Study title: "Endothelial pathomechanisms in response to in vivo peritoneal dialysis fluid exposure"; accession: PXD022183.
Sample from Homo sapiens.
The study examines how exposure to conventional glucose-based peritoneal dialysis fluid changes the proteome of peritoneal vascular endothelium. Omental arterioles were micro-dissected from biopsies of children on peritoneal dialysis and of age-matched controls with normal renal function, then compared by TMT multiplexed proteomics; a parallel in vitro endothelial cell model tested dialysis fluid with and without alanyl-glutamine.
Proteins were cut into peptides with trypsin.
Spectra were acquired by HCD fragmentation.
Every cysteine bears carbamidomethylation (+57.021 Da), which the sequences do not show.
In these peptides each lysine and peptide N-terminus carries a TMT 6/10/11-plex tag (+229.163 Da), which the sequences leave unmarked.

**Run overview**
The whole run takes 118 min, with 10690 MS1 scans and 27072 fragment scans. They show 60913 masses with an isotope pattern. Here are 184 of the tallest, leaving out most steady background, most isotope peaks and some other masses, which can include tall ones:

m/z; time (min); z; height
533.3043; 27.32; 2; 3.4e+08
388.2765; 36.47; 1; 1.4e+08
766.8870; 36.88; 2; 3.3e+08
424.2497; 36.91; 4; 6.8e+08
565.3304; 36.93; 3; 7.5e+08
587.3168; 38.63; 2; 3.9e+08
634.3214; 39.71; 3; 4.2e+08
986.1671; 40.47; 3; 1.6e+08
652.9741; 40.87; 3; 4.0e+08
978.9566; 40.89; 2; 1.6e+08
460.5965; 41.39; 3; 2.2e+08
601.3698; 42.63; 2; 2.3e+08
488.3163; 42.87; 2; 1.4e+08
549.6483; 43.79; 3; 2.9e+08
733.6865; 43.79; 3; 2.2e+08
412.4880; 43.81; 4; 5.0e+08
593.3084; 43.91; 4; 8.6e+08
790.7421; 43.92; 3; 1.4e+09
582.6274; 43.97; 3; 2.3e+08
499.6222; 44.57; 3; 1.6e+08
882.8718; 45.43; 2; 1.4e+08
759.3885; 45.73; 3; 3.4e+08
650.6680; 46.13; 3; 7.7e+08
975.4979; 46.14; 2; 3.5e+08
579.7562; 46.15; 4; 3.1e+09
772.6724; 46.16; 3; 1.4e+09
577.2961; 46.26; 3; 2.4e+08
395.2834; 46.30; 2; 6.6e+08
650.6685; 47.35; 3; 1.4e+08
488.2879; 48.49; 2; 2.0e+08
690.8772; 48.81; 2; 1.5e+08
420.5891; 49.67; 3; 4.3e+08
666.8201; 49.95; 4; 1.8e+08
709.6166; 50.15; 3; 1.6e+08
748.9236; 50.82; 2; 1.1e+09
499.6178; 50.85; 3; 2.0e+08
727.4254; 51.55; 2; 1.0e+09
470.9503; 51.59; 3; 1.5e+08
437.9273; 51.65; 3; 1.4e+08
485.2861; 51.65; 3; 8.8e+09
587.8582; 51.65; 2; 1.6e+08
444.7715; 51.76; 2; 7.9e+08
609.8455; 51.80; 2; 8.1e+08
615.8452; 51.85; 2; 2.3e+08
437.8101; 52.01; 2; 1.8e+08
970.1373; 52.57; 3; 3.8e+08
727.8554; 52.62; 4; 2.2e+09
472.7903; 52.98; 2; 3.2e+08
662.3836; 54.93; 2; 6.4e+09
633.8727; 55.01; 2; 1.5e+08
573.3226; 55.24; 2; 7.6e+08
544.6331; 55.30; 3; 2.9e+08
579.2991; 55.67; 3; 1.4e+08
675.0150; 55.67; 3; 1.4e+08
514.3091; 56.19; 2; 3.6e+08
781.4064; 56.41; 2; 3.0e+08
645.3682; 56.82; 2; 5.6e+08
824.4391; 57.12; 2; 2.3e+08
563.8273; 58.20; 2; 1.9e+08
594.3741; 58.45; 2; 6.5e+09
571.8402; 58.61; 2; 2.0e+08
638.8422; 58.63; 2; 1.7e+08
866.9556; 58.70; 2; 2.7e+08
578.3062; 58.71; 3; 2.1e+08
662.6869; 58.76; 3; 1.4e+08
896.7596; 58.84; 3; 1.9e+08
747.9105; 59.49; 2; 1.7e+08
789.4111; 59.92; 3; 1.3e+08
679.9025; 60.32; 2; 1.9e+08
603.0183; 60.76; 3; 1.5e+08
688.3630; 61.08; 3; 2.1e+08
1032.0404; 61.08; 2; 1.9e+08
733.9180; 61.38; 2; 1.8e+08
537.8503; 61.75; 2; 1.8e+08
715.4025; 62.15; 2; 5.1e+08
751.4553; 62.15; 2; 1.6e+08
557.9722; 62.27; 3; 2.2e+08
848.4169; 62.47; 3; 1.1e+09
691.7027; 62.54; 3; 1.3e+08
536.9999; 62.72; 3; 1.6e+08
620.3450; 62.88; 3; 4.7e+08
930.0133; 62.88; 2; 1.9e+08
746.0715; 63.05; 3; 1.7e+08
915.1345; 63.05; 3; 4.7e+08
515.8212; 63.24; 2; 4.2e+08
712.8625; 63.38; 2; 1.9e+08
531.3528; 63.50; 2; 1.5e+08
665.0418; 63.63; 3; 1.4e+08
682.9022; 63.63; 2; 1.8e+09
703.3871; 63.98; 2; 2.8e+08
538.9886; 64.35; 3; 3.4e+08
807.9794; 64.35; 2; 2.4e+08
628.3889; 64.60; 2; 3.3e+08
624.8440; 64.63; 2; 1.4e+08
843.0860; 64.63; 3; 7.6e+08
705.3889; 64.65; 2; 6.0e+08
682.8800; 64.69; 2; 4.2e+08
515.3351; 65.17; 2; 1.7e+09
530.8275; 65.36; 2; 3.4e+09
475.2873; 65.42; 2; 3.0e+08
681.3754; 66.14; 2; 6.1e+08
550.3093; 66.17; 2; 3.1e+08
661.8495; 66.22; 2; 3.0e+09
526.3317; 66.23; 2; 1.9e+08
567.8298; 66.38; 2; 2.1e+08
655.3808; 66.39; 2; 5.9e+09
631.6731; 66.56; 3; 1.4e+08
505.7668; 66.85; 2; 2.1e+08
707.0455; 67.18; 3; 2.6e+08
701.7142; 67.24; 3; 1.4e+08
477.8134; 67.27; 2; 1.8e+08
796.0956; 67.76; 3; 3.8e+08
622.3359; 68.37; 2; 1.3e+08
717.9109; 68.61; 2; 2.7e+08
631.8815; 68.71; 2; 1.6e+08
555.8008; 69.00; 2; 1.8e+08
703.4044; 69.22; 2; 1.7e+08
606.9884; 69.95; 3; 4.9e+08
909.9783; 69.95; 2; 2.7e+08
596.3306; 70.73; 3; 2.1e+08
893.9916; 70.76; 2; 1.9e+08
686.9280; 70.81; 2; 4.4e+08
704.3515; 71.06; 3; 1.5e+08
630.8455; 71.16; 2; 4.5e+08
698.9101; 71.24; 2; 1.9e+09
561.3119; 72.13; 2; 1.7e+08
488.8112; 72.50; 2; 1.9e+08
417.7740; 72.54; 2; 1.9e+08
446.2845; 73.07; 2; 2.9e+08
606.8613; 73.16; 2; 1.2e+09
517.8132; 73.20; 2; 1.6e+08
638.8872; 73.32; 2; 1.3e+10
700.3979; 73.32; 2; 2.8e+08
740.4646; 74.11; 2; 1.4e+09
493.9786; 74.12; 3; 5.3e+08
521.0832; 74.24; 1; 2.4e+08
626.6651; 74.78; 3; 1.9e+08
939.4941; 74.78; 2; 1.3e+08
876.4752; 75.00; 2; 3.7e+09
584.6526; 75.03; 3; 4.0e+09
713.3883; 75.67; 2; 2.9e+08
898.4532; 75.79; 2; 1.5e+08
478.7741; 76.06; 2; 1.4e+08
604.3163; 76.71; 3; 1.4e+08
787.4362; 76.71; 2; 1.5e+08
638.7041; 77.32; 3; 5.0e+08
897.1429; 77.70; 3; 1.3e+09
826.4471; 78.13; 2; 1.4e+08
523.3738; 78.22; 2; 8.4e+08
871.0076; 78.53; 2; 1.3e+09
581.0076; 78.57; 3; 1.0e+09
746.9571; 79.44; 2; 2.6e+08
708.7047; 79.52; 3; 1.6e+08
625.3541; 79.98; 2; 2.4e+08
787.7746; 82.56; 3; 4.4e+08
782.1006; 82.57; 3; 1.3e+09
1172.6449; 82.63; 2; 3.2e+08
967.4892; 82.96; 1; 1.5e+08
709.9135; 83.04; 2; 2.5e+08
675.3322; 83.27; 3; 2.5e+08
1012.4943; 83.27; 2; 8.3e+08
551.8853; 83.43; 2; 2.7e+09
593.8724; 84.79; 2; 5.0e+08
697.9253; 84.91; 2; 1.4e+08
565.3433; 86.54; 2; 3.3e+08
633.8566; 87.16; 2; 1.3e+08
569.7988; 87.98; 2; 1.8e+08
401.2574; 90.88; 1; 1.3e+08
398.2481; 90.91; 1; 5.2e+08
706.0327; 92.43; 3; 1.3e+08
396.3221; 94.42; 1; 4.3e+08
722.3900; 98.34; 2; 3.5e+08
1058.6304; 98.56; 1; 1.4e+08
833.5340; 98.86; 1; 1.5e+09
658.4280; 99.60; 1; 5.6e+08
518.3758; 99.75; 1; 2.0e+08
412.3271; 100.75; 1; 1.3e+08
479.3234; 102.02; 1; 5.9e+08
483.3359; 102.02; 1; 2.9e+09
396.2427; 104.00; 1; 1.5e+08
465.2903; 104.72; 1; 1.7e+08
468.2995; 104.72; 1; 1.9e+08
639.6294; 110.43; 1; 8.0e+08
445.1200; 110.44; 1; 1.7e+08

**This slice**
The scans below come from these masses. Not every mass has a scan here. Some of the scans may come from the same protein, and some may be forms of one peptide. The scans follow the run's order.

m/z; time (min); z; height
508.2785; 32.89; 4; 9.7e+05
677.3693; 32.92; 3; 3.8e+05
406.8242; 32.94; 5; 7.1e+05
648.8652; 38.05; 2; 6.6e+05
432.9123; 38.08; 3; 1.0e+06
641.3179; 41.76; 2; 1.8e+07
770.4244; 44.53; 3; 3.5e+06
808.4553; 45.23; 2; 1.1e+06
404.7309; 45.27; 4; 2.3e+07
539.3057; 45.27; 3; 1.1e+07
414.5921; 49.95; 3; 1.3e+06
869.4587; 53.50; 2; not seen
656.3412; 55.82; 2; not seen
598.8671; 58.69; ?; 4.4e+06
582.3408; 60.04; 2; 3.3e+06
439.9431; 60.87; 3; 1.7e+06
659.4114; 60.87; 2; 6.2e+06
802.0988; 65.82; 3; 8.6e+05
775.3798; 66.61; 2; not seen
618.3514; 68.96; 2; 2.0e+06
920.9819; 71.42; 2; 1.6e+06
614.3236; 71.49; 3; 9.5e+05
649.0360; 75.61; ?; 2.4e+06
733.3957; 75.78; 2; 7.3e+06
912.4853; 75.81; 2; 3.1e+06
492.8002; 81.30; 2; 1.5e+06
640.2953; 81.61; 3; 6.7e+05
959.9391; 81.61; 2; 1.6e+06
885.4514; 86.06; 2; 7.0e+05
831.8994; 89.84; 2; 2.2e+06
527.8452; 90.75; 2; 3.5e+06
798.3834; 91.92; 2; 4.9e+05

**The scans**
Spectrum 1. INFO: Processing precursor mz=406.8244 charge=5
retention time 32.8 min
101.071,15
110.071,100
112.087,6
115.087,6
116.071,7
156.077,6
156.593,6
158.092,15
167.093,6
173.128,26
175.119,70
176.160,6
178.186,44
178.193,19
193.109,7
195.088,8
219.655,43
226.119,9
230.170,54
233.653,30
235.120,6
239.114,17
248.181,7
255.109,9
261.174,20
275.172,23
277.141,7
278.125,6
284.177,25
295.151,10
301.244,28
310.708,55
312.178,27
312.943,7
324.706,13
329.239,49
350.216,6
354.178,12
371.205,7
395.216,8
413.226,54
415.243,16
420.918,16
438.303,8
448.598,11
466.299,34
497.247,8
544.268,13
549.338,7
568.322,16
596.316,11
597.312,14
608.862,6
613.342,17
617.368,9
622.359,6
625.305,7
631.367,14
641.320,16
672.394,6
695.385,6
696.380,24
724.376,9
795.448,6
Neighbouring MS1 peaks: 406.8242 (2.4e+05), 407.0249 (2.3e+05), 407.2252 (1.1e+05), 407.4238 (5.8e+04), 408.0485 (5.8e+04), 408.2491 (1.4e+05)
Sequence: VHTVVDRPQQPMTHR, probability 99%
Ions assigned: imm H = 110.07; y(1) = 175.12; whole tag = 230.17; y(3) = 413.23; b(1) = 329.24; b(2) = 466.30; b(2)++ = 233.65; a(1) = 301.24; y(2) = 312.18; b(3)++ = 284.18; b(3)-H2O++ = 275.17; int(HT) = 239.11; y(5) = 641.32; imm Q = 101.07; y(1)-NH3 = 158.09; b(9)++ = 631.37; b(4)-H2O++ = 324.71; y(4) = 544.27; int(PQQ) = 354.18; y(2)-NH3 = 295.15; int(PQ) = 226.12; y(3)-H2O = 395.22; int(DRPQ) = 497.25; a(2) = 438.30; int(VDR) = 371.21; b(3)-H2O = 549.34; b(9)-H2O++ = 622.36; y(2)++ = 156.59; imm R-NH3 = 112.09

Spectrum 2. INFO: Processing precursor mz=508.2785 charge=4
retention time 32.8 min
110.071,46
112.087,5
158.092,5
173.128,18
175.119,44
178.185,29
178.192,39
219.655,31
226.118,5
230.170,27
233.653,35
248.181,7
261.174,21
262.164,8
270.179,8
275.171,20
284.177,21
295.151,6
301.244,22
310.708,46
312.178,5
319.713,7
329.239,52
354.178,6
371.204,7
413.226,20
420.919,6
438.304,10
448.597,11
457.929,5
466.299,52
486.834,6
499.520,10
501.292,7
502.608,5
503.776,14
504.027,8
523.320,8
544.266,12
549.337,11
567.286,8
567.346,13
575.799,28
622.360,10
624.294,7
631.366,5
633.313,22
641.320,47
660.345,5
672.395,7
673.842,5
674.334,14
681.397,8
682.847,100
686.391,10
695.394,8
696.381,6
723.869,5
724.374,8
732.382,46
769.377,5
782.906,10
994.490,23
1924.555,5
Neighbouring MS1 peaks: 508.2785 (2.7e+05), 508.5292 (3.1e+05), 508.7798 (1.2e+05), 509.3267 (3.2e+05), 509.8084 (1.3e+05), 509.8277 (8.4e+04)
Same neutral mass as scan 1, at another charge and at about the same time. Shared peaks include scan 1's b(2)++, b(3)++, b(9)++, y(1), y(2), y(3), y(4) and y(5).
Sequence: VHTVVDRPQQPMTHR, probability 99%
Ions assigned: y(11)++ = 682.85; b(2) = 466.30; b(1) = 329.24; y(5) = 641.32; imm H = 110.07; y(12)++ = 732.38; y(1) = 175.12; b(2)++ = 233.65; y(9)++ = 575.80; whole tag = 230.17; y(8) = 994.49; a(1) = 301.24; y(10)++ = 633.31; b(3)++ = 284.18; b(3)-H2O++ = 275.17; y(3) = 413.23; precursor-H2O++++ = 503.78; y(11)-NH3++ = 674.33; b(3) = 567.35; y(4) = 544.27; b(3)-H2O = 549.34; b(10)-H2O++ = 686.39; y(13)++ = 782.91; b(9)-H2O++ = 622.36; a(2) = 438.30; b(10)++ = 695.39; y(12)-NH3++ 13C = 724.37; precursor-NH3++++ = 504.03; y(9)-NH3++ = 567.29; int(VDR) = 371.20; y(5)-NH3 = 624.29; y(2)-NH3 = 295.15; int(PQQ) = 354.18; y(6) = 769.38; imm R-NH3 = 112.09; y(12)-NH3++ = 723.87; b(9)++ = 631.37; y(1)-NH3 = 158.09; y(2) = 312.18; int(PQ) = 226.12; y(11)-H2O++ = 673.84

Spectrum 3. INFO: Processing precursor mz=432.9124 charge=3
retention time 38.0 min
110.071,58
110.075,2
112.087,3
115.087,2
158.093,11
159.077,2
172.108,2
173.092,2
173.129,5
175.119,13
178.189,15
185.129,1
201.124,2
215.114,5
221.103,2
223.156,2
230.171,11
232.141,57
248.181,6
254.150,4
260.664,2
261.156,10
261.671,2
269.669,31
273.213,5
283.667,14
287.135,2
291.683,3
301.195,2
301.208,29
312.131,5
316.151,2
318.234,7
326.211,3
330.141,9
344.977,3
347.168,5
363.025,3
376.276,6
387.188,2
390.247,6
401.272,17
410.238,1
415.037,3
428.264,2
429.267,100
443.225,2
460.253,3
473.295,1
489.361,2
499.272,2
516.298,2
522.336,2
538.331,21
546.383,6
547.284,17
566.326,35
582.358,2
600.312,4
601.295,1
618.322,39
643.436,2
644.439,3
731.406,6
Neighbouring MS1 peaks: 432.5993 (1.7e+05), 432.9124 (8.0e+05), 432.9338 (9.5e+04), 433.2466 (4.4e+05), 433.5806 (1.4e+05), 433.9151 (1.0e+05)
Sequence: AQHIASIDGR, probability 99%
Ions assigned: b(2) = 429.27; imm H = 110.07; y(2) = 232.14; y(6) = 618.32; b(3) = 566.33; b(1) = 301.21; a(3) = 538.33; a(2) = 401.27; y(5) = 547.28; b(3)++ = 283.67; y(1) = 175.12; y(1)-NH3 = 158.09; whole tag = 230.17; y(3)-NH3 = 330.14; y(7) = 731.41; a(1) = 273.21; int(SI-CO) = 173.13; y(2)-NH3 = 215.11; y(3) = 347.17; y(6)-H2O = 600.31; imm R-NH3 = 112.09; y(4) = 460.25; int(SID) = 316.15; int(SI) = 201.12; int(ASID) = 387.19; y(4)-NH3 = 443.23; int(AS) = 159.08; y(6)-NH3 = 601.30; b(6)-H2O++ = 410.24; int(IA) = 185.13

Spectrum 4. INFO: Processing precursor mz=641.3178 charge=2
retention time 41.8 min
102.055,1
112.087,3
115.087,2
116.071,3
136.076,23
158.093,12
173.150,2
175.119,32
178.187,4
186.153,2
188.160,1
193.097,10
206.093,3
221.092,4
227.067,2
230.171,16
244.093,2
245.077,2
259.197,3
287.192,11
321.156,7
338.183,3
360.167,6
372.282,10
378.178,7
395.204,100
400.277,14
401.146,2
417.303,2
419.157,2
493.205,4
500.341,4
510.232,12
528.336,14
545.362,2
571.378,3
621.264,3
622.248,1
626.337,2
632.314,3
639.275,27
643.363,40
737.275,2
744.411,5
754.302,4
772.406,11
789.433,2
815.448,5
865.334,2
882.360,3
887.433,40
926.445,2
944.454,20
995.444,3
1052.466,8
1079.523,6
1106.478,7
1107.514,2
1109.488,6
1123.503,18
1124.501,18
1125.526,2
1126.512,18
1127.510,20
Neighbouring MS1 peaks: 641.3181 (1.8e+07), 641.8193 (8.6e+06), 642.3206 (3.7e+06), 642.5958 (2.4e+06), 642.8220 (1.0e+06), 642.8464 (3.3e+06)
Sequence: GLQDEDGYR, probability 99%
Ions assigned: y(3) = 395.20; b(4) = 643.36; b(6) = 887.43; y(1) = 175.12; y(5) = 639.28; imm Y = 136.08; b(7) = 944.45; whole tag = 230.17; b(2) = 400.28; b(3) = 528.34; y(1)-NH3 = 158.09; y(4) = 510.23; b(5) = 772.41; b(1) = 287.19; a(2) = 372.28; int(GY-CO) = 193.10; y(3)-NH3 = 378.18; y(2)-NH3 = 321.16; a(8) = 1079.52; a(5) = 744.41; y(6) = 754.30; y(4)-NH3 = 493.21; int(GY) = 221.09; a(3) = 500.34; y(7) = 882.36; precursor-H2O++ = 632.31; y(5)-H2O = 621.26; y(2) = 338.18; a(1) = 259.20; imm R-NH3 = 112.09; y(8) = 995.44; int(DE-H2O) = 227.07; b(8) = 1107.51; int(DE) = 245.08; b(4)-NH3 = 626.34; y(7)-NH3 = 865.33; b(7)-H2O = 926.45; int(QD) = 244.09; y(6)-NH3 = 737.28; y(5)-NH3 = 622.25; imm E = 102.06

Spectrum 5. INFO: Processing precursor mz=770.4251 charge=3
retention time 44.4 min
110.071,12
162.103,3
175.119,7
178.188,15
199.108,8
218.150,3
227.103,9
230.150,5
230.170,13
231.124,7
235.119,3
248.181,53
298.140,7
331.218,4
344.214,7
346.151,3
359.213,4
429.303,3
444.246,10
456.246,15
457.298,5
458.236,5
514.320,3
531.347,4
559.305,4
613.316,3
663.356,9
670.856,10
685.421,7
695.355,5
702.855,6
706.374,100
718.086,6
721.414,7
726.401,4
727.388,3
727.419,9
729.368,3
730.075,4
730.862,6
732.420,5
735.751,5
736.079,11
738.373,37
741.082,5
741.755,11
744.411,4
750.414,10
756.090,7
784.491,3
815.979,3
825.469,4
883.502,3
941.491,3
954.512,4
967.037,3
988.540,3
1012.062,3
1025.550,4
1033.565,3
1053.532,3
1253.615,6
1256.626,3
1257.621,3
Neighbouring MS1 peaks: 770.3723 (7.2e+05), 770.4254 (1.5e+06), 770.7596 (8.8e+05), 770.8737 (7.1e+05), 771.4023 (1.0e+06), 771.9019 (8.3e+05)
Sequence: no peptide assigned

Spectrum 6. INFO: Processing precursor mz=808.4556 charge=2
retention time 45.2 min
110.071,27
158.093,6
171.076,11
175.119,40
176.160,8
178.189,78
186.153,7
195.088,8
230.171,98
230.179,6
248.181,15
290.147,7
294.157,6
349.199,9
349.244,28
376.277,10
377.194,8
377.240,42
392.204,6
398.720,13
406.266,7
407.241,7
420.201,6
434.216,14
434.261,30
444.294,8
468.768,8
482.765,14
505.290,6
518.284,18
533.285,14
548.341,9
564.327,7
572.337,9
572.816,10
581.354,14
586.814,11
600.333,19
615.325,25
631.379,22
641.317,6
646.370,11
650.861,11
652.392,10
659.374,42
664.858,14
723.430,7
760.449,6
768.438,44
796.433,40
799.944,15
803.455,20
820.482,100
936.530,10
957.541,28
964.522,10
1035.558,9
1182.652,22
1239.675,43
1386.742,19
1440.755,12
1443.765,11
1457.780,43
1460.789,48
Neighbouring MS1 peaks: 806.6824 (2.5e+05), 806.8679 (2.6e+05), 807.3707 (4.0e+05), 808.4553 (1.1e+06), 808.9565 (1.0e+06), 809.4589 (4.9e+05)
Sequence: FGPQHPAAHGVLR, probability 99%
Ions assigned: y(8) = 820.48; whole tag = 230.17; a(5) = 768.44; y(12) = 1239.68; b(1) = 377.24; b(4) = 659.37; y(1) = 175.12; b(5) = 796.43; b(2) = 434.26; a(1) = 349.24; y(9) = 957.54; imm H = 110.07; b(10)++ = 615.33; a(4) = 631.38; y(11) = 1182.65; y(8)-NH3 = 803.46; b(8)++ = 518.28; precursor-NH3++ = 799.94; y(5) = 581.35; b(11)++ = 664.86; int(PAAHGV) = 533.29; int(QHPA) = 434.22; b(7)++ = 482.77; b(9)++ = 586.81; b(7) = 964.52; y(6) = 652.39; a(7) = 936.53; b(8) = 1035.56; int(HPAA) = 377.19; y(4) = 444.29; int(HG) = 195.09; a(2) = 406.27; y(7) = 723.43; int(HGVL) = 407.24; y(5)-NH3 = 564.33; int(GPQH) = 420.20; int(HGV) = 294.16; y(1)-NH3 = 158.09

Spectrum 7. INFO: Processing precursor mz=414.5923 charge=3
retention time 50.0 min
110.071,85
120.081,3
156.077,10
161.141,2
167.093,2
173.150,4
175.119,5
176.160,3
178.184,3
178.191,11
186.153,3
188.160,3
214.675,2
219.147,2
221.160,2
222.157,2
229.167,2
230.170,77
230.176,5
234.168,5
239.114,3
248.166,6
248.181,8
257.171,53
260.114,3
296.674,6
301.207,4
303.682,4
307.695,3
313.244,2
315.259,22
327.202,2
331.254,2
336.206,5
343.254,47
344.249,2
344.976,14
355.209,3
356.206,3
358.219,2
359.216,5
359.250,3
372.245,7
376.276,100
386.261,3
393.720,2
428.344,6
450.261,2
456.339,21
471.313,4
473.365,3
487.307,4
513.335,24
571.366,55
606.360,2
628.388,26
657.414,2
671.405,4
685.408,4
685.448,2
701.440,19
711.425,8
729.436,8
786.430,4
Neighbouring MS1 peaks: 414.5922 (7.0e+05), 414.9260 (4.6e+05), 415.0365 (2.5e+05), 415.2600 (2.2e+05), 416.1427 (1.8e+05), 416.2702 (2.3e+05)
Sequence: LIDGTHK, probability 99%
Ions assigned: y(1) = 376.28; imm H = 110.07; whole tag = 230.17; b(3) = 571.37; y(2)++ = 257.17; b(1) = 343.25; b(4) = 628.39; y(2) = 513.34; a(1) = 315.26; b(2) = 456.34; a(5) = 701.44; b(5) = 729.44; b(5)-H2O = 711.43; a(2) = 428.34; y(4)++ = 336.21; y(4) = 671.41; y(5) = 786.43; int(TH) = 239.11; y(3)++ = 307.70; y(1)-NH3 = 359.25; y(6)++ = 450.26; y(5)++ = 393.72; y(4)-H2O++ = 327.20

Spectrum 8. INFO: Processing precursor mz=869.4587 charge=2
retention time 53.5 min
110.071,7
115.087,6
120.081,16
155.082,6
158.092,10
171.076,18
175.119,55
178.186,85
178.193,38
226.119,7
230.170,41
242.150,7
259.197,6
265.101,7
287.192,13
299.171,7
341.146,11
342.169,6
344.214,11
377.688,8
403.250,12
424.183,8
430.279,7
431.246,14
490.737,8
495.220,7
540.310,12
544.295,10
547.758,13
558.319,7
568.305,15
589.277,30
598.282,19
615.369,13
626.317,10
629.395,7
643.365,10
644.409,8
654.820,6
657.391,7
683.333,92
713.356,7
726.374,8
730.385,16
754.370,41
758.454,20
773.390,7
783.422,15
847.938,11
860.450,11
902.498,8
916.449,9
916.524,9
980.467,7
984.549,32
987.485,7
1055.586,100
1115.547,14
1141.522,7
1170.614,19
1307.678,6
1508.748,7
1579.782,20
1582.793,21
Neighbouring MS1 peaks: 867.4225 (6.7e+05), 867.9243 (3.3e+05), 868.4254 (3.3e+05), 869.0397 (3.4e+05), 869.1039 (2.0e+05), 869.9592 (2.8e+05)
Sequence: GGSHDAPENTLAAIR, probability 99%
Ions assigned: y(10) = 1055.59; b(5) = 683.33; y(1) = 175.12; whole tag = 230.17; b(6) = 754.37; y(9) = 984.55; b(10)-H2O++ = 589.28; y(7) = 758.45; b(10)++ = 598.28; y(11) = 1170.61; b(4) = 568.31; b(3) = 431.25; b(9)++ = 547.76; b(1) = 287.19; a(4) = 540.31; a(3) = 403.25; b(2) = 344.21; precursor-H2O++ = 860.45; int(PEN) = 341.15; int(PENTLA) = 626.32; y(1)-NH3 = 158.09; y(6) = 644.41; b(8)++ = 490.74; y(14)++ = 726.37; y(4) = 430.28; b(8) = 980.47; imm H = 110.07; a(1) = 259.20; b(11)++ = 654.82; y(12) = 1307.68

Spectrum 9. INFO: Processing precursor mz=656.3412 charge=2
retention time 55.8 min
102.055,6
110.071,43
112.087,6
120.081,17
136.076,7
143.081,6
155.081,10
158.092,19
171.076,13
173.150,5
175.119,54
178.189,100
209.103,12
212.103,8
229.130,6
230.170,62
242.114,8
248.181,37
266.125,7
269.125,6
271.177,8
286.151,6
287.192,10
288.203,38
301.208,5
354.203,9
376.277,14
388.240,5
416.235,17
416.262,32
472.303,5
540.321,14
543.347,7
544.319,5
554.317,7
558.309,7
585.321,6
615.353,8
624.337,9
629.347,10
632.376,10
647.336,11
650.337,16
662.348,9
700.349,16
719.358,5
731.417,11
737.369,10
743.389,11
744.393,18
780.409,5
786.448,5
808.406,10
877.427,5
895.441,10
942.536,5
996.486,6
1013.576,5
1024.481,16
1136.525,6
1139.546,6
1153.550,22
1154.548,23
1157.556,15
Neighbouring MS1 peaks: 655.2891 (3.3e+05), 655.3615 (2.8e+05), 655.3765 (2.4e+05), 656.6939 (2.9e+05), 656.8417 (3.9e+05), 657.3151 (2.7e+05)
Sequence: GSFESASELR, probability 99%
Ions assigned: whole tag = 230.17; y(1) = 175.12; y(2) = 288.20; y(1)-NH3 = 158.09; imm F = 120.08; b(4) = 650.34; b(8) = 1024.48; precursor-H2O++ = 647.34; b(7) = 895.44; b(1) = 287.19; b(6) = 808.41; b(5) = 737.37; y(6) = 662.35; y(2)-NH3 = 271.18; imm R-NH3 = 112.09; a(8) = 996.49; imm E = 102.06; a(6) = 780.41; b(7)-H2O = 877.43; b(5)-H2O = 719.36

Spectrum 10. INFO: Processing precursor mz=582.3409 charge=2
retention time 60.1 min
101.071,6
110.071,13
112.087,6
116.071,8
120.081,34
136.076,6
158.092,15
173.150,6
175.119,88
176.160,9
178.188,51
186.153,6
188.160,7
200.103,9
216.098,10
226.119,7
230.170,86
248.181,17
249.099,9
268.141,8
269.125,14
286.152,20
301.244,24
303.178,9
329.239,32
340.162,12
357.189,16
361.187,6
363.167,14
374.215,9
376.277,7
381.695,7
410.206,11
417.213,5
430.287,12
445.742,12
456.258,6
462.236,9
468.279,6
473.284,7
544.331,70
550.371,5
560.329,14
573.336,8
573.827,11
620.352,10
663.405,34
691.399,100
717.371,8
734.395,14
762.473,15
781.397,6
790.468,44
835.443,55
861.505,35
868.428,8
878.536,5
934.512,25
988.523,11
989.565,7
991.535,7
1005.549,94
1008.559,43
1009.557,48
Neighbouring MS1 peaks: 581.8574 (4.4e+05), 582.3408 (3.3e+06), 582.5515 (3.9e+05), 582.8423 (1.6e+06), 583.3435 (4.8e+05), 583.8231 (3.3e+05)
Sequence: VTNFVAQR, probability 99%
Ions assigned: b(4) = 691.40; y(1) = 175.12; whole tag = 230.17; b(3) = 544.33; y(7) = 835.44; b(5) = 790.47; b(6) = 861.51; a(4) = 663.41; imm F = 120.08; b(1) = 329.24; a(1) = 301.24; y(2)-NH3 = 286.15; y(3)-NH3 = 357.19; y(1)-NH3 = 158.09; a(5) = 762.47; y(6) = 734.40; int(TNF) = 363.17; b(2) = 430.29; precursor-NH3++ = 573.83; y(5) = 620.35; int(TN) = 216.10; y(3) = 374.22; int(AQ) = 200.10; y(2) = 303.18; int(TNFV) = 462.24; precursor-H2O++ = 573.34; y(6)-NH3 = 717.37; b(7) = 989.57; y(4) = 473.28; imm Q = 101.07; int(NFV) = 361.19; imm R-NH3 = 112.09; y(4)-NH3 = 456.26

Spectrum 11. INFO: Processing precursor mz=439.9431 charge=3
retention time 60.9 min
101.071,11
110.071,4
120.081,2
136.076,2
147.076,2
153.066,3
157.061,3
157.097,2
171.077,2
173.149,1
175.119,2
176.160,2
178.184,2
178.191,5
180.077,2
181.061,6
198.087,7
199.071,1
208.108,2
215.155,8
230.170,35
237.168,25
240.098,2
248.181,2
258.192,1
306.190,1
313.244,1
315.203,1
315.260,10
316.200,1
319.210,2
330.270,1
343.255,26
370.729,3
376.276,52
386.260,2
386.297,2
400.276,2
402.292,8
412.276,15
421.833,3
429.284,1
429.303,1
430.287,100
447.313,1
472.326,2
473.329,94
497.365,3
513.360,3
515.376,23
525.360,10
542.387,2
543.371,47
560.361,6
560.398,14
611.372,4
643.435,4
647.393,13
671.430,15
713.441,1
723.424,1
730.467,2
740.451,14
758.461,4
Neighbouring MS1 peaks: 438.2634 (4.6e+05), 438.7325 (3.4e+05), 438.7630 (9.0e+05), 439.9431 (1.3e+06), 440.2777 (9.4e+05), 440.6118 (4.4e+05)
Sequence: LSIQSSPK, probability 99%
Ions assigned: b(2) = 430.29; y(2) = 473.33; y(1) = 376.28; b(3) = 543.37; whole tag = 230.17; b(1) = 343.26; y(2)++ = 237.17; a(3) = 515.38; b(2)-H2O = 412.28; b(4) = 671.43; b(5)-H2O = 740.45; y(4) = 647.39; imm Q = 101.07; b(3)-H2O = 525.36; a(1) = 315.26; a(2) = 402.29; y(3) = 560.36; a(4) = 643.44; b(5) = 758.46; a(5) = 730.47

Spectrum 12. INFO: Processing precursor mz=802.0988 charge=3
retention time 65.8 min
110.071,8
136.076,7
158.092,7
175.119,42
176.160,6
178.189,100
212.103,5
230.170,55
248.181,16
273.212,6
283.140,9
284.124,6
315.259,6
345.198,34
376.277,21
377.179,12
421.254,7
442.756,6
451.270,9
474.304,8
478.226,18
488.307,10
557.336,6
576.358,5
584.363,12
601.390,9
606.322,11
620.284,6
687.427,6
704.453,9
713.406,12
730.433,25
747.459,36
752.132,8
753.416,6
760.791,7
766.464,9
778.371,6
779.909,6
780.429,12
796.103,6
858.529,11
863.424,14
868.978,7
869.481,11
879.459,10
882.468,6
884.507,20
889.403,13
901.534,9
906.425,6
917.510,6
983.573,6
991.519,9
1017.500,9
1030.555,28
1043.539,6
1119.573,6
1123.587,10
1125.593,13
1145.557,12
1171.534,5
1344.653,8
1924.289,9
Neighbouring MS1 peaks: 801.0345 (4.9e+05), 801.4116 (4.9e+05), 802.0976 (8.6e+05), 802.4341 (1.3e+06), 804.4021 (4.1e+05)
Sequence: not identified

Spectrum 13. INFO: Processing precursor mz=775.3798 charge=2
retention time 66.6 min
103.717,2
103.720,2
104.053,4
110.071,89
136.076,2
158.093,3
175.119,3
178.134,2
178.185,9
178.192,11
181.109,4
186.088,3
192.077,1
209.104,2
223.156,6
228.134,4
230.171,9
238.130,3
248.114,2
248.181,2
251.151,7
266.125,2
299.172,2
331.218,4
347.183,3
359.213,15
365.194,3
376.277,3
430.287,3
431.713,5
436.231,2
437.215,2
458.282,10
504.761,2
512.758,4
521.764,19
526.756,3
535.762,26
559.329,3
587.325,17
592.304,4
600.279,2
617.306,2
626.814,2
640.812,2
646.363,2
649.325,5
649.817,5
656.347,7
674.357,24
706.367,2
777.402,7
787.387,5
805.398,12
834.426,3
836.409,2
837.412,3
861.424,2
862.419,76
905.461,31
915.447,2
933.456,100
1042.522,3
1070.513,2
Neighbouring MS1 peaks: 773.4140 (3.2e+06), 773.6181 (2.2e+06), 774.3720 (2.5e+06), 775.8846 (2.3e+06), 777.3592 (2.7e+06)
Sequence: EVESMGAHLNAY, probability 99%
Ions assigned: b(7) = 933.46; imm H = 110.07; b(6) = 862.42; a(7) = 905.46; b(8)++ = 535.76; b(4) = 674.36; b(3) = 587.33; b(1) = 359.21; b(5) = 805.40; b(2) = 458.28; whole tag = 230.17; b(4)-H2O = 656.35; int(HL) = 251.15; a(5) = 777.40; int(HL-CO) = 223.16; b(10)++ = 649.33; b(5)-H2O = 787.39; b(9)++ = 592.30; int(AH-CO) = 181.11; imm M = 104.05; int(LN) = 228.13; a(1) = 331.22; int(NA) = 186.09; int(NA-CO) = 158.09; b(8)-H2O++ = 526.76; a(2) = 430.29; a(3) = 559.33; a(6) = 834.43; a(8) = 1042.52; int(HLN) = 365.19; imm Y = 136.08; int(GAH) = 266.13; int(AH) = 209.10; int(AHLN) = 436.23; y(5)-NH3 = 600.28; b(8) = 1070.51; a(4) = 646.36; b(7)-H2O = 915.45; y(5) = 617.31; int(LNA) = 299.17; b(10)-NH3++ = 640.81

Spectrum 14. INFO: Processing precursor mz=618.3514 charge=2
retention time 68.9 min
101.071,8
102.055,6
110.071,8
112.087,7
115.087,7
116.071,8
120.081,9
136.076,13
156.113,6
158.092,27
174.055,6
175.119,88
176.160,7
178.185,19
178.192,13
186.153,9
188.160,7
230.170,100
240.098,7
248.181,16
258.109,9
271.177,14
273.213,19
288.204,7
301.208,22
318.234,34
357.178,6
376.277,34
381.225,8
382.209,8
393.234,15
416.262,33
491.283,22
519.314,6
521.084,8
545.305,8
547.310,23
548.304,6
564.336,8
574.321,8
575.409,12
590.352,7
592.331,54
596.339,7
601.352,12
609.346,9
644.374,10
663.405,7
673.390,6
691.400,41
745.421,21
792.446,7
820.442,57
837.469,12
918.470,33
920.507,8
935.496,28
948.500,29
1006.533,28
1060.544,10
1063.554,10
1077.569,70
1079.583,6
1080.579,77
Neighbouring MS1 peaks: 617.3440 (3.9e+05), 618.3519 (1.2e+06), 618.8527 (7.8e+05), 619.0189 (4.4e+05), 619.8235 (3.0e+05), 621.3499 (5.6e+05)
Sequence: AW[Trp->Kynurenin]TVEQLR, probability 90%
Ions assigned: whole tag = 230.17; y(1) = 175.12; b(5) = 820.44; b(3) = 592.33; b(4) = 691.40; y(3) = 416.26; y(7)-NH3 = 918.47; b(6) = 948.50; y(7) = 935.50; y(1)-NH3 = 158.09; b(1) = 301.21; b(2) = 491.28; y(6) = 745.42; a(1) = 273.21; y(2)-NH3 = 271.18; y(5) = 644.37; precursor-H2O++ = 609.35; int(EQ) = 258.11; a(3) = 564.34; y(4) = 545.31; imm Q = 101.07; a(6) = 920.51; b(3)-H2O = 574.32; y(2) = 288.20; a(5) = 792.45; int(EQ-H2O) = 240.10; imm R-NH3 = 112.09; a(4) = 663.41; imm E = 102.06; int(VEQ) = 357.18; b(4)-H2O = 673.39

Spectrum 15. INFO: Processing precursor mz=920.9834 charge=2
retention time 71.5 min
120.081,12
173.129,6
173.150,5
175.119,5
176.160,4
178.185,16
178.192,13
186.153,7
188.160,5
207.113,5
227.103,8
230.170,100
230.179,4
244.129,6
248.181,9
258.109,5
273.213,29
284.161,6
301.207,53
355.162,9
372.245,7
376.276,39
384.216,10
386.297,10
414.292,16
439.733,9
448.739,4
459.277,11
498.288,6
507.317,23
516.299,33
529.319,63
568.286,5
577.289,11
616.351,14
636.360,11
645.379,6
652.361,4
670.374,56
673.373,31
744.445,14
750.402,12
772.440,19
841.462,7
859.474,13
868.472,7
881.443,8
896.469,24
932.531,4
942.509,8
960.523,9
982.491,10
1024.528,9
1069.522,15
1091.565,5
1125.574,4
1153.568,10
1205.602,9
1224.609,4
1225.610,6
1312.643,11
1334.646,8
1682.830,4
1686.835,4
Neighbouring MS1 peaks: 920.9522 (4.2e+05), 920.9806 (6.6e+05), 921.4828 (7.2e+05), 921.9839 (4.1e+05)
Sequence: ALDSGVSTMNEMK, probability 99%
Ions assigned: whole tag = 230.17; b(3) = 529.32; b(1) = 301.21; y(1) = 376.28; b(5) = 673.37; a(1) = 273.21; y(2) = 507.32; b(6) = 772.44; b(2) = 414.29; y(7) = 1069.52; a(6) = 744.45; b(4) = 616.35; b(7) = 859.47; y(4) = 750.40; y(3) = 636.36; y(10) = 1312.64; a(2) = 386.30; y(6) = 982.49; b(10) = 1205.60; b(8) = 960.52; b(8)-H2O = 942.51; y(5) = 881.44; b(11) = 1334.65; b(7)-H2O = 841.46; y(9) = 1225.61; a(5) = 645.38; int(SGV) = 244.13; b(9) = 1091.57; a(8) = 932.53

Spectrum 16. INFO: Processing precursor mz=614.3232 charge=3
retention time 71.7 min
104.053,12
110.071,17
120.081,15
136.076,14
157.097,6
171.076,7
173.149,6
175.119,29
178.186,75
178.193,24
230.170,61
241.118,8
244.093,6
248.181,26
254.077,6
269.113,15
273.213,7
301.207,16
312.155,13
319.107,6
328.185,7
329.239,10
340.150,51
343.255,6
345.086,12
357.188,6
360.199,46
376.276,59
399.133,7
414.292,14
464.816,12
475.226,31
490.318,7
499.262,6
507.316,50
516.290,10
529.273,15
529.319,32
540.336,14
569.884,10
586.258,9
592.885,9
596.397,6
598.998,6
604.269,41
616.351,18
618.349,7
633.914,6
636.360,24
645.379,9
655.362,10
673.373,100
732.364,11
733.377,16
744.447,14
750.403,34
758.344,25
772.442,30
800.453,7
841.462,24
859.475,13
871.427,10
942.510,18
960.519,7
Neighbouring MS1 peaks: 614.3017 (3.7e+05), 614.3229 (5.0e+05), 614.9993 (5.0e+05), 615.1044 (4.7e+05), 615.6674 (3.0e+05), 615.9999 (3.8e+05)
The same neutral mass as scan 15, at another charge and at about the same time. Recurring here: scan 15's b(5), b(6), b(7), b(8), y(1), y(2), y(3) and y(4).
Sequence: ALDSGVSTMNEMK, probability 99%
Ions assigned: b(5) = 673.37; whole tag = 230.17; y(1) = 376.28; y(2) = 507.32; y(4) = 750.40; b(3) = 529.32; b(6) = 772.44; b(7)-H2O = 841.46; y(3) = 636.36; b(4) = 616.35; b(8)-H2O = 942.51; b(1) = 301.21; y(4)-NH3 = 733.38; b(2) = 414.29; a(6) = 744.45; b(7) = 859.48; imm M = 104.05; b(5)-H2O = 655.36; a(5) = 645.38; y(3)-H2O = 618.35; a(1) = 273.21; b(8) = 960.52

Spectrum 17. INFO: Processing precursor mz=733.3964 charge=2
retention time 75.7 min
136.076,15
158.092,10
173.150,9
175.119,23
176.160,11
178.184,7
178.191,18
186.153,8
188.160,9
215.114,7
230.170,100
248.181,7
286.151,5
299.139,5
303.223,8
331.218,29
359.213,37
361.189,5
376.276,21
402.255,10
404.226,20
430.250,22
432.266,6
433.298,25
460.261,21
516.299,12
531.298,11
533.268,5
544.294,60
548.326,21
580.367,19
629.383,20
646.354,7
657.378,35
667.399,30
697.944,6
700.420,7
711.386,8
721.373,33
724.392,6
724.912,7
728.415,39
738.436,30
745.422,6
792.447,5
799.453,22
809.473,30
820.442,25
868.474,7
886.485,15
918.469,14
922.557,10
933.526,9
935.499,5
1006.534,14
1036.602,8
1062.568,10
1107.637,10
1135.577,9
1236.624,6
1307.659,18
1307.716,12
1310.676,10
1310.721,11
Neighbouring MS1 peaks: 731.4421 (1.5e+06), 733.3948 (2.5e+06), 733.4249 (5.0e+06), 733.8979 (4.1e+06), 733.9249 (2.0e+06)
Sequence: TEAW[Trp->Kynurenin]VLETAGR, probability 90%
Ions assigned: whole tag = 230.17; b(4) = 721.37; b(1) = 331.22; b(5) = 820.44; y(1) = 175.12; b(2) = 460.26; y(4) = 404.23; y(8)-NH3 = 918.47; y(9) = 1006.53; b(3) = 531.30; y(1)-NH3 = 158.09; b(7) = 1062.57; b(6) = 933.53; y(10) = 1135.58; a(1) = 303.22; y(2)-NH3 = 215.11; y(6) = 646.35; y(7) = 745.42; precursor-H2O++ = 724.39; a(2) = 432.27; int(AW[Trp->Kynurenin]V) = 361.19; y(8) = 935.50; y(5) = 533.27; y(3)-NH3 = 286.15; a(5) = 792.45

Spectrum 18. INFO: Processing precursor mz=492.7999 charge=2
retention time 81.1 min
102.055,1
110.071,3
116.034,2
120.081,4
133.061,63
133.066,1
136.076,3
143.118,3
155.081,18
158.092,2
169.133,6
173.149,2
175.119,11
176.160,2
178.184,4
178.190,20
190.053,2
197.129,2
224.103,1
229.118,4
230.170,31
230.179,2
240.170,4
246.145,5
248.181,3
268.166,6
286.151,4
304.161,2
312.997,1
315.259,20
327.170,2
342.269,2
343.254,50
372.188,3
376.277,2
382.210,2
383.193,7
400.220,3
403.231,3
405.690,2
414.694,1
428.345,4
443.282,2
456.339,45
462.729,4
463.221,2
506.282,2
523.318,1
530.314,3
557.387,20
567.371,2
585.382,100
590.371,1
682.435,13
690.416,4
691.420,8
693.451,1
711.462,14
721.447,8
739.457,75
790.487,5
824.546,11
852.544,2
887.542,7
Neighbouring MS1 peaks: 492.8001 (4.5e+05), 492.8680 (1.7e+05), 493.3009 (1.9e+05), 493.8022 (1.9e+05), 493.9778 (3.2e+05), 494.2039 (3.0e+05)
Sequence: ILEPGLN, probability 90% or LLEPGLN, probability 5%
I/L variants: identical fragment masses.
Ions assigned, taking the likeliest candidate: b(3) = 585.38; b(5) = 739.46; y(1) = 133.06; b(1) = 343.25; b(2) = 456.34; whole tag = 230.17; a(1) = 315.26; a(3) = 557.39; int(PG) = 155.08; a(5) = 711.46; b(4) = 682.44; a(6) = 824.55; b(5)-H2O = 721.45; y(4)-NH3 = 383.19; int(PGL) = 268.17; y(2) = 246.15; y(2)-NH3 = 229.12; a(2) = 428.35; y(4) = 400.22; y(1)-NH3 = 116.03; b(6) = 852.54; y(4)-H2O = 382.21; b(3)-H2O = 567.37; imm E = 102.06

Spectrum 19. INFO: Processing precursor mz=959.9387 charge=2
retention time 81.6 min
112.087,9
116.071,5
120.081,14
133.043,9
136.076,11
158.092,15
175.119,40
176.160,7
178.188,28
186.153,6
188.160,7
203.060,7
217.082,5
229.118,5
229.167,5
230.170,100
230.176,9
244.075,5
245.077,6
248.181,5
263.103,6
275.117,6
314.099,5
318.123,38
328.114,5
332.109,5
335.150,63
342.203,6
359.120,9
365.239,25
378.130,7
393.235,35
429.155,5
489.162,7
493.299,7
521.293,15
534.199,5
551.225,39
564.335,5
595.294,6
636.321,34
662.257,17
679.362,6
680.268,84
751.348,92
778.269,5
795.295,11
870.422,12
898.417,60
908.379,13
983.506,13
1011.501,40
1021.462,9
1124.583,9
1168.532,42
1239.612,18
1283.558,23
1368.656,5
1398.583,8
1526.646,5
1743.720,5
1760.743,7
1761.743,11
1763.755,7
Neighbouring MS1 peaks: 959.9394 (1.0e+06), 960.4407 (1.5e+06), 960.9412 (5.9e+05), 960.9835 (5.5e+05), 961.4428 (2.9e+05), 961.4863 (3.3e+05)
Sequence: YQDDFLLDESECR, probability 99%
Ions assigned: whole tag = 230.17; b(4) = 751.35; y(5) = 680.27; y(2) = 335.15; b(5) = 898.42; y(9) = 1168.53; y(1) = 175.12; b(6) = 1011.50; y(4) = 551.23; y(2)-NH3 = 318.12; b(1) = 393.24; b(3) = 636.32; a(1) = 365.24; y(10) = 1283.56; b(8) = 1239.61; y(5)-H2O = 662.26; b(2) = 521.29; y(1)-NH3 = 158.09; imm F = 120.08; a(6) = 983.51; y(7) = 908.38; a(5) = 870.42; y(6) = 795.30; imm Y = 136.08; y(8) = 1021.46; b(7) = 1124.58; imm R-NH3 = 112.09; imm C(cam) = 133.04; int(QDD) = 359.12; y(11) = 1398.58; a(2) = 493.30; int(DDF) = 378.13; int(DF) = 263.10; int(LLD) = 342.20; int(DE) = 245.08; int(LD) = 229.12; y(4)-NH3 = 534.20; int(DES-H2O) = 314.10; int(ES) = 217.08; y(6)-NH3 = 778.27; y(12) = 1526.65; b(9) = 1368.66; int(DES) = 332.11

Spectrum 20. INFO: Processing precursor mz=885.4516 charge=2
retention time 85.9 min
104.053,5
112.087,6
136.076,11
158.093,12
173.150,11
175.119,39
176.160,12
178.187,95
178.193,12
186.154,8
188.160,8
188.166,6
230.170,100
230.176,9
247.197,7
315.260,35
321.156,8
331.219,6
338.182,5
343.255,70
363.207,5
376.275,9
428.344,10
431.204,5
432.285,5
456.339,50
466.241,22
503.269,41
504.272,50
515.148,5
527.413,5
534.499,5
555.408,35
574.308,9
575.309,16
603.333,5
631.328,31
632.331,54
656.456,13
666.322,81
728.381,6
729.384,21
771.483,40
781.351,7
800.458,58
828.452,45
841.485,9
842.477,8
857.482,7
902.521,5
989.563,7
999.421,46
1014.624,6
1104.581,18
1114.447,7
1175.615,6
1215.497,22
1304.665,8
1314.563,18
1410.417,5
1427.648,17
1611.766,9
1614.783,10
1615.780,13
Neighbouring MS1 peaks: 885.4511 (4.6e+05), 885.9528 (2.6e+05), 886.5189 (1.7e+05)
Sequence: LLVTDMSDAEQYR, probability 99%
Ions assigned: whole tag = 230.17; y(5) = 666.32; b(1) = 343.26; b(2) = 456.34; y(8) = 999.42; b(5) = 771.48; y(1) = 175.12; a(1) = 315.26; b(3) = 555.41; y(10) = 1215.50; y(3) = 466.24; y(11) = 1314.56; b(8) = 1104.58; y(12) = 1427.65; b(4) = 656.46; y(1)-NH3 = 158.09; imm Y = 136.08; a(2) = 428.34; b(10) = 1304.67; y(2)-NH3 = 321.16; y(9) = 1114.45; y(6) = 781.35; b(7) = 989.56; imm R-NH3 = 112.09; b(9) = 1175.62; b(6) = 902.52; imm M = 104.05; a(3) = 527.41; y(2) = 338.18

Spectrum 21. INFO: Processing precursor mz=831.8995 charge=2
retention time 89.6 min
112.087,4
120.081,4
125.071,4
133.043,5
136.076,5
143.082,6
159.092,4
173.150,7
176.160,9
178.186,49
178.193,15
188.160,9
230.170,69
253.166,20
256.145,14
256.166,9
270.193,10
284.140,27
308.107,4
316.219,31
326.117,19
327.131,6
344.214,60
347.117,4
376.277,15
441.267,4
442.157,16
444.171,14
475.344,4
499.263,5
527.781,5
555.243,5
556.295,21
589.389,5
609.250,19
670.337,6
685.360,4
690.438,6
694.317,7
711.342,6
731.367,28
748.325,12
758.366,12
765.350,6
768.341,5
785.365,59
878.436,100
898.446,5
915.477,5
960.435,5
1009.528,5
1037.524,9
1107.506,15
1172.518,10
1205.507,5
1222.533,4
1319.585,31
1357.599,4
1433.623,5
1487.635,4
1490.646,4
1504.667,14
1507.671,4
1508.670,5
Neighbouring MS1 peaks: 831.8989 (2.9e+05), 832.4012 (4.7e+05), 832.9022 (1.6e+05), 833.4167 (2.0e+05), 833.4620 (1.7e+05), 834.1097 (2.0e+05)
Sequence: NPDNDIRPWCF, probability 99%
Ions assigned: y(6) = 878.44; whole tag = 230.17; b(1) = 344.21; b(5) = 785.37; y(10) = 1319.59; a(1) = 316.22; int(PW) = 284.14; b(3) = 556.30; y(2) = 326.12; y(4) = 609.25; int(PDND) = 442.16; y(8) = 1107.51; int(PW-CO) = 256.15; int(PWC) = 444.17; y(5)-NH3 = 748.33; int(IR) = 270.19; b(7)-NH3 = 1037.52; b(4) = 670.34; int(PDN) = 327.13; int(PDNDIR) = 711.34; y(5) = 765.35; y(9)-NH3 = 1205.51; int(PDNDI) = 555.24; int(NDIR) = 499.26; b(7)++ = 527.78; b(5)-NH3 = 768.34; imm C(cam) = 133.04; b(6) = 898.45; y(9) = 1222.53; imm W = 159.09; y(2)-H2O = 308.11; b(2) = 441.27; imm R-NH3 = 112.09; int(WC) = 347.12; imm F = 120.08

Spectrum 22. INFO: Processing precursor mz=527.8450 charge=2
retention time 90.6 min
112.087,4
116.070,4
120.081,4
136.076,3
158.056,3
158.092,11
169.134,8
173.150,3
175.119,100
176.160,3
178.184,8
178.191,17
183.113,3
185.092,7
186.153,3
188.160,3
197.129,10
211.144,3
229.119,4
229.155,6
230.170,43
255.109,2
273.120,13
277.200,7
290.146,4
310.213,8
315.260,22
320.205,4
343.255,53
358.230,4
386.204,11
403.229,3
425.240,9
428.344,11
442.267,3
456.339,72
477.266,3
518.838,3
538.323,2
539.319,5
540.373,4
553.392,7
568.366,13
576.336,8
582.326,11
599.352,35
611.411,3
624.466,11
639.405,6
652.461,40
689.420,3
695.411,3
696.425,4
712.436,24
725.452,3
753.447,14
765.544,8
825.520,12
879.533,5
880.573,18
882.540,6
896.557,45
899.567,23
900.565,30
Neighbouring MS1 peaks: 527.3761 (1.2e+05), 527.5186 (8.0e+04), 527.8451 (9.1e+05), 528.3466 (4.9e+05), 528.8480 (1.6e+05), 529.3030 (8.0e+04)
Sequence: LIPVLDR, probability 75% or LLPVLDR, probability 25%
I/L variants: identical fragment masses.
Ions assigned, taking the likeliest candidate: y(1) = 175.12; b(2) = 456.34; b(1) = 343.26; whole tag = 230.17; b(4) = 652.46; y(5) = 599.35; y(6) = 712.44; a(1) = 315.26; b(6) = 880.57; y(2)-NH3 = 273.12; y(5)-NH3 = 582.33; y(3)-NH3 = 386.20; a(4) = 624.47; a(2) = 428.34; y(1)-NH3 = 158.09; int(PV) = 197.13; int(PVLD) = 425.24; int(IPV) = 310.21; b(5) = 765.54; int(PV-CO) = 169.13; b(3) = 553.39; imm R-NH3 = 112.09; y(2) = 290.15; int(LD) = 229.12; y(3) = 403.23; precursor-H2O++ = 518.84; int(IP) = 211.14; y(6)-NH3 = 695.41

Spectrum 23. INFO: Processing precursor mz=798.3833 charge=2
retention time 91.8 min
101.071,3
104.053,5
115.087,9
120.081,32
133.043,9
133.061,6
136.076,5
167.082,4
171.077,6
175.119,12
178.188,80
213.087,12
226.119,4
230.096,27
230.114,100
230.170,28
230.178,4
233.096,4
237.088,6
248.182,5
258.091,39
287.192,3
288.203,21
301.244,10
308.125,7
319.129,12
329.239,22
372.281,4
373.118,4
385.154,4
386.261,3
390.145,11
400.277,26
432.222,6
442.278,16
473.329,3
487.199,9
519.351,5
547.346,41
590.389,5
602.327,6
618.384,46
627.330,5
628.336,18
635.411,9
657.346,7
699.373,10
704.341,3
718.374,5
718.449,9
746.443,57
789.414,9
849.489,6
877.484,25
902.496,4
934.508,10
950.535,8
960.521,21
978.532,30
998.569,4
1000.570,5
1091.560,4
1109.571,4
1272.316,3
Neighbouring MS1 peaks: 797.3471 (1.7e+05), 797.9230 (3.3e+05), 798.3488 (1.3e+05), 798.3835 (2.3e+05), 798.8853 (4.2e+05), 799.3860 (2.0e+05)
Sequence: VAFAQMTMPCPN, probability 99%
Ions assigned: y(2) = 230.11; b(5) = 746.44; b(4) = 618.38; b(3) = 547.35; int(PC) = 258.09; imm F = 120.08; b(7) = 978.53; whole tag = 230.17; int(PC-CO) = 230.10; b(2) = 400.28; b(6) = 877.48; b(1) = 329.24; b(7)-H2O = 960.52; y(2)-NH3 = 213.09; y(3) = 390.15; a(1) = 301.24; a(5) = 718.45; imm C(cam) = 133.04; y(4) = 487.20; a(7) = 950.54; y(1) = 133.06; a(6) = 849.49; imm M = 104.05; a(3) = 519.35; a(4) = 590.39; y(3)-NH3 = 373.12; b(8)-H2O = 1091.56; b(8) = 1109.57; a(2) = 372.28; int(MT) = 233.10; imm Q = 101.07

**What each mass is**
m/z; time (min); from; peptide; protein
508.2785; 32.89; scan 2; VHTVVDRPQQPMTHR; BAG3
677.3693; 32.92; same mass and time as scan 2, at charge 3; VHTVVDRPQQPMTHR; BAG3
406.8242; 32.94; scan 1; VHTVVDRPQQPMTHR; BAG3
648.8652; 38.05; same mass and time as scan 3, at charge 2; AQHIASIDGR; MTCH2
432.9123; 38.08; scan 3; AQHIASIDGR; MTCH2
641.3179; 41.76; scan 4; GLQDEDGYR; C4A (or a close relative)
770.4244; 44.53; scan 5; unlabelled; -
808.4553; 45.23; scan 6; FGPQHPAAHGVLR; NDUFS2
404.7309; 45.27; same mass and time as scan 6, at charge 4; FGPQHPAAHGVLR; NDUFS2
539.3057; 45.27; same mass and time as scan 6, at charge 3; FGPQHPAAHGVLR; NDUFS2
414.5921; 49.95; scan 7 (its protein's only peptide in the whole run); LIDGTHK; GSTM2 (rests on one peptide)
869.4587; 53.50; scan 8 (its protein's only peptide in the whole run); GGSHDAPENTLAAIR; GDE1 (rests on one peptide)
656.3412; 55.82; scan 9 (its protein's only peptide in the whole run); GSFESASELR; REM1 (rests on one peptide)
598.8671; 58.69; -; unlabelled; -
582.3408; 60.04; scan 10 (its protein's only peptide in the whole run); VTNFVAQR; TAB1 (rests on one peptide)
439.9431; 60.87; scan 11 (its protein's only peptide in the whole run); LSIQSSPK; F13A1 (rests on one peptide)
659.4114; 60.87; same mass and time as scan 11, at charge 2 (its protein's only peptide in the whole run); LSIQSSPK; F13A1 (rests on one peptide)
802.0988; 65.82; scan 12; unlabelled; -
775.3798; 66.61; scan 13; EVESMGAHLNAY; UQCRC1
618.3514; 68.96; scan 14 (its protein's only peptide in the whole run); AW[Trp->Kynurenin]TVEQLR; FKBP3 (rests on one peptide)
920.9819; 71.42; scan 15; ALDSGVSTMNEMK; MTCH2
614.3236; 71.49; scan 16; ALDSGVSTMNEMK; MTCH2
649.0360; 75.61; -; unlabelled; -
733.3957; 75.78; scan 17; TEAW[Trp->Kynurenin]VLETAGR; SCRN2
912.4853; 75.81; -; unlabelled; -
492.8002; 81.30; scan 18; ILEPGLN; STOML2 (or a close relative)
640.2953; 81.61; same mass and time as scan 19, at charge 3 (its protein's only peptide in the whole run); YQDDFLLDESECR; DCLK1 (rests on one peptide)
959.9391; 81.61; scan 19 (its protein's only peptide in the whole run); YQDDFLLDESECR; DCLK1 (rests on one peptide)
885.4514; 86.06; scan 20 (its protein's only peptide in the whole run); LLVTDMSDAEQYR; HAT1 (rests on one peptide)
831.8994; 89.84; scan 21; NPDNDIRPWCF; F12
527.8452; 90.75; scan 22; LIPVLDR (I or L uncertain); STOML2 (or a close relative)
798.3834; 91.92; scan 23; VAFAQMTMPCPN; ABCF3

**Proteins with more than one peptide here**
- Scans 3, 15 and 16: 2 peptides of Mitochondrial carrier homolog 2 (MTCH2, Q9Y6C9). These scans cover residues 58-67 and 207-219 of its 303 residues.
- Scans 18 and 22: 2 peptides of Stomatin-like protein 2, mitochondrial (STOML2, Q9UJZ1). These scans cover residues 58-64 and 66-72 of its 356 residues. Each could also come from a close relative.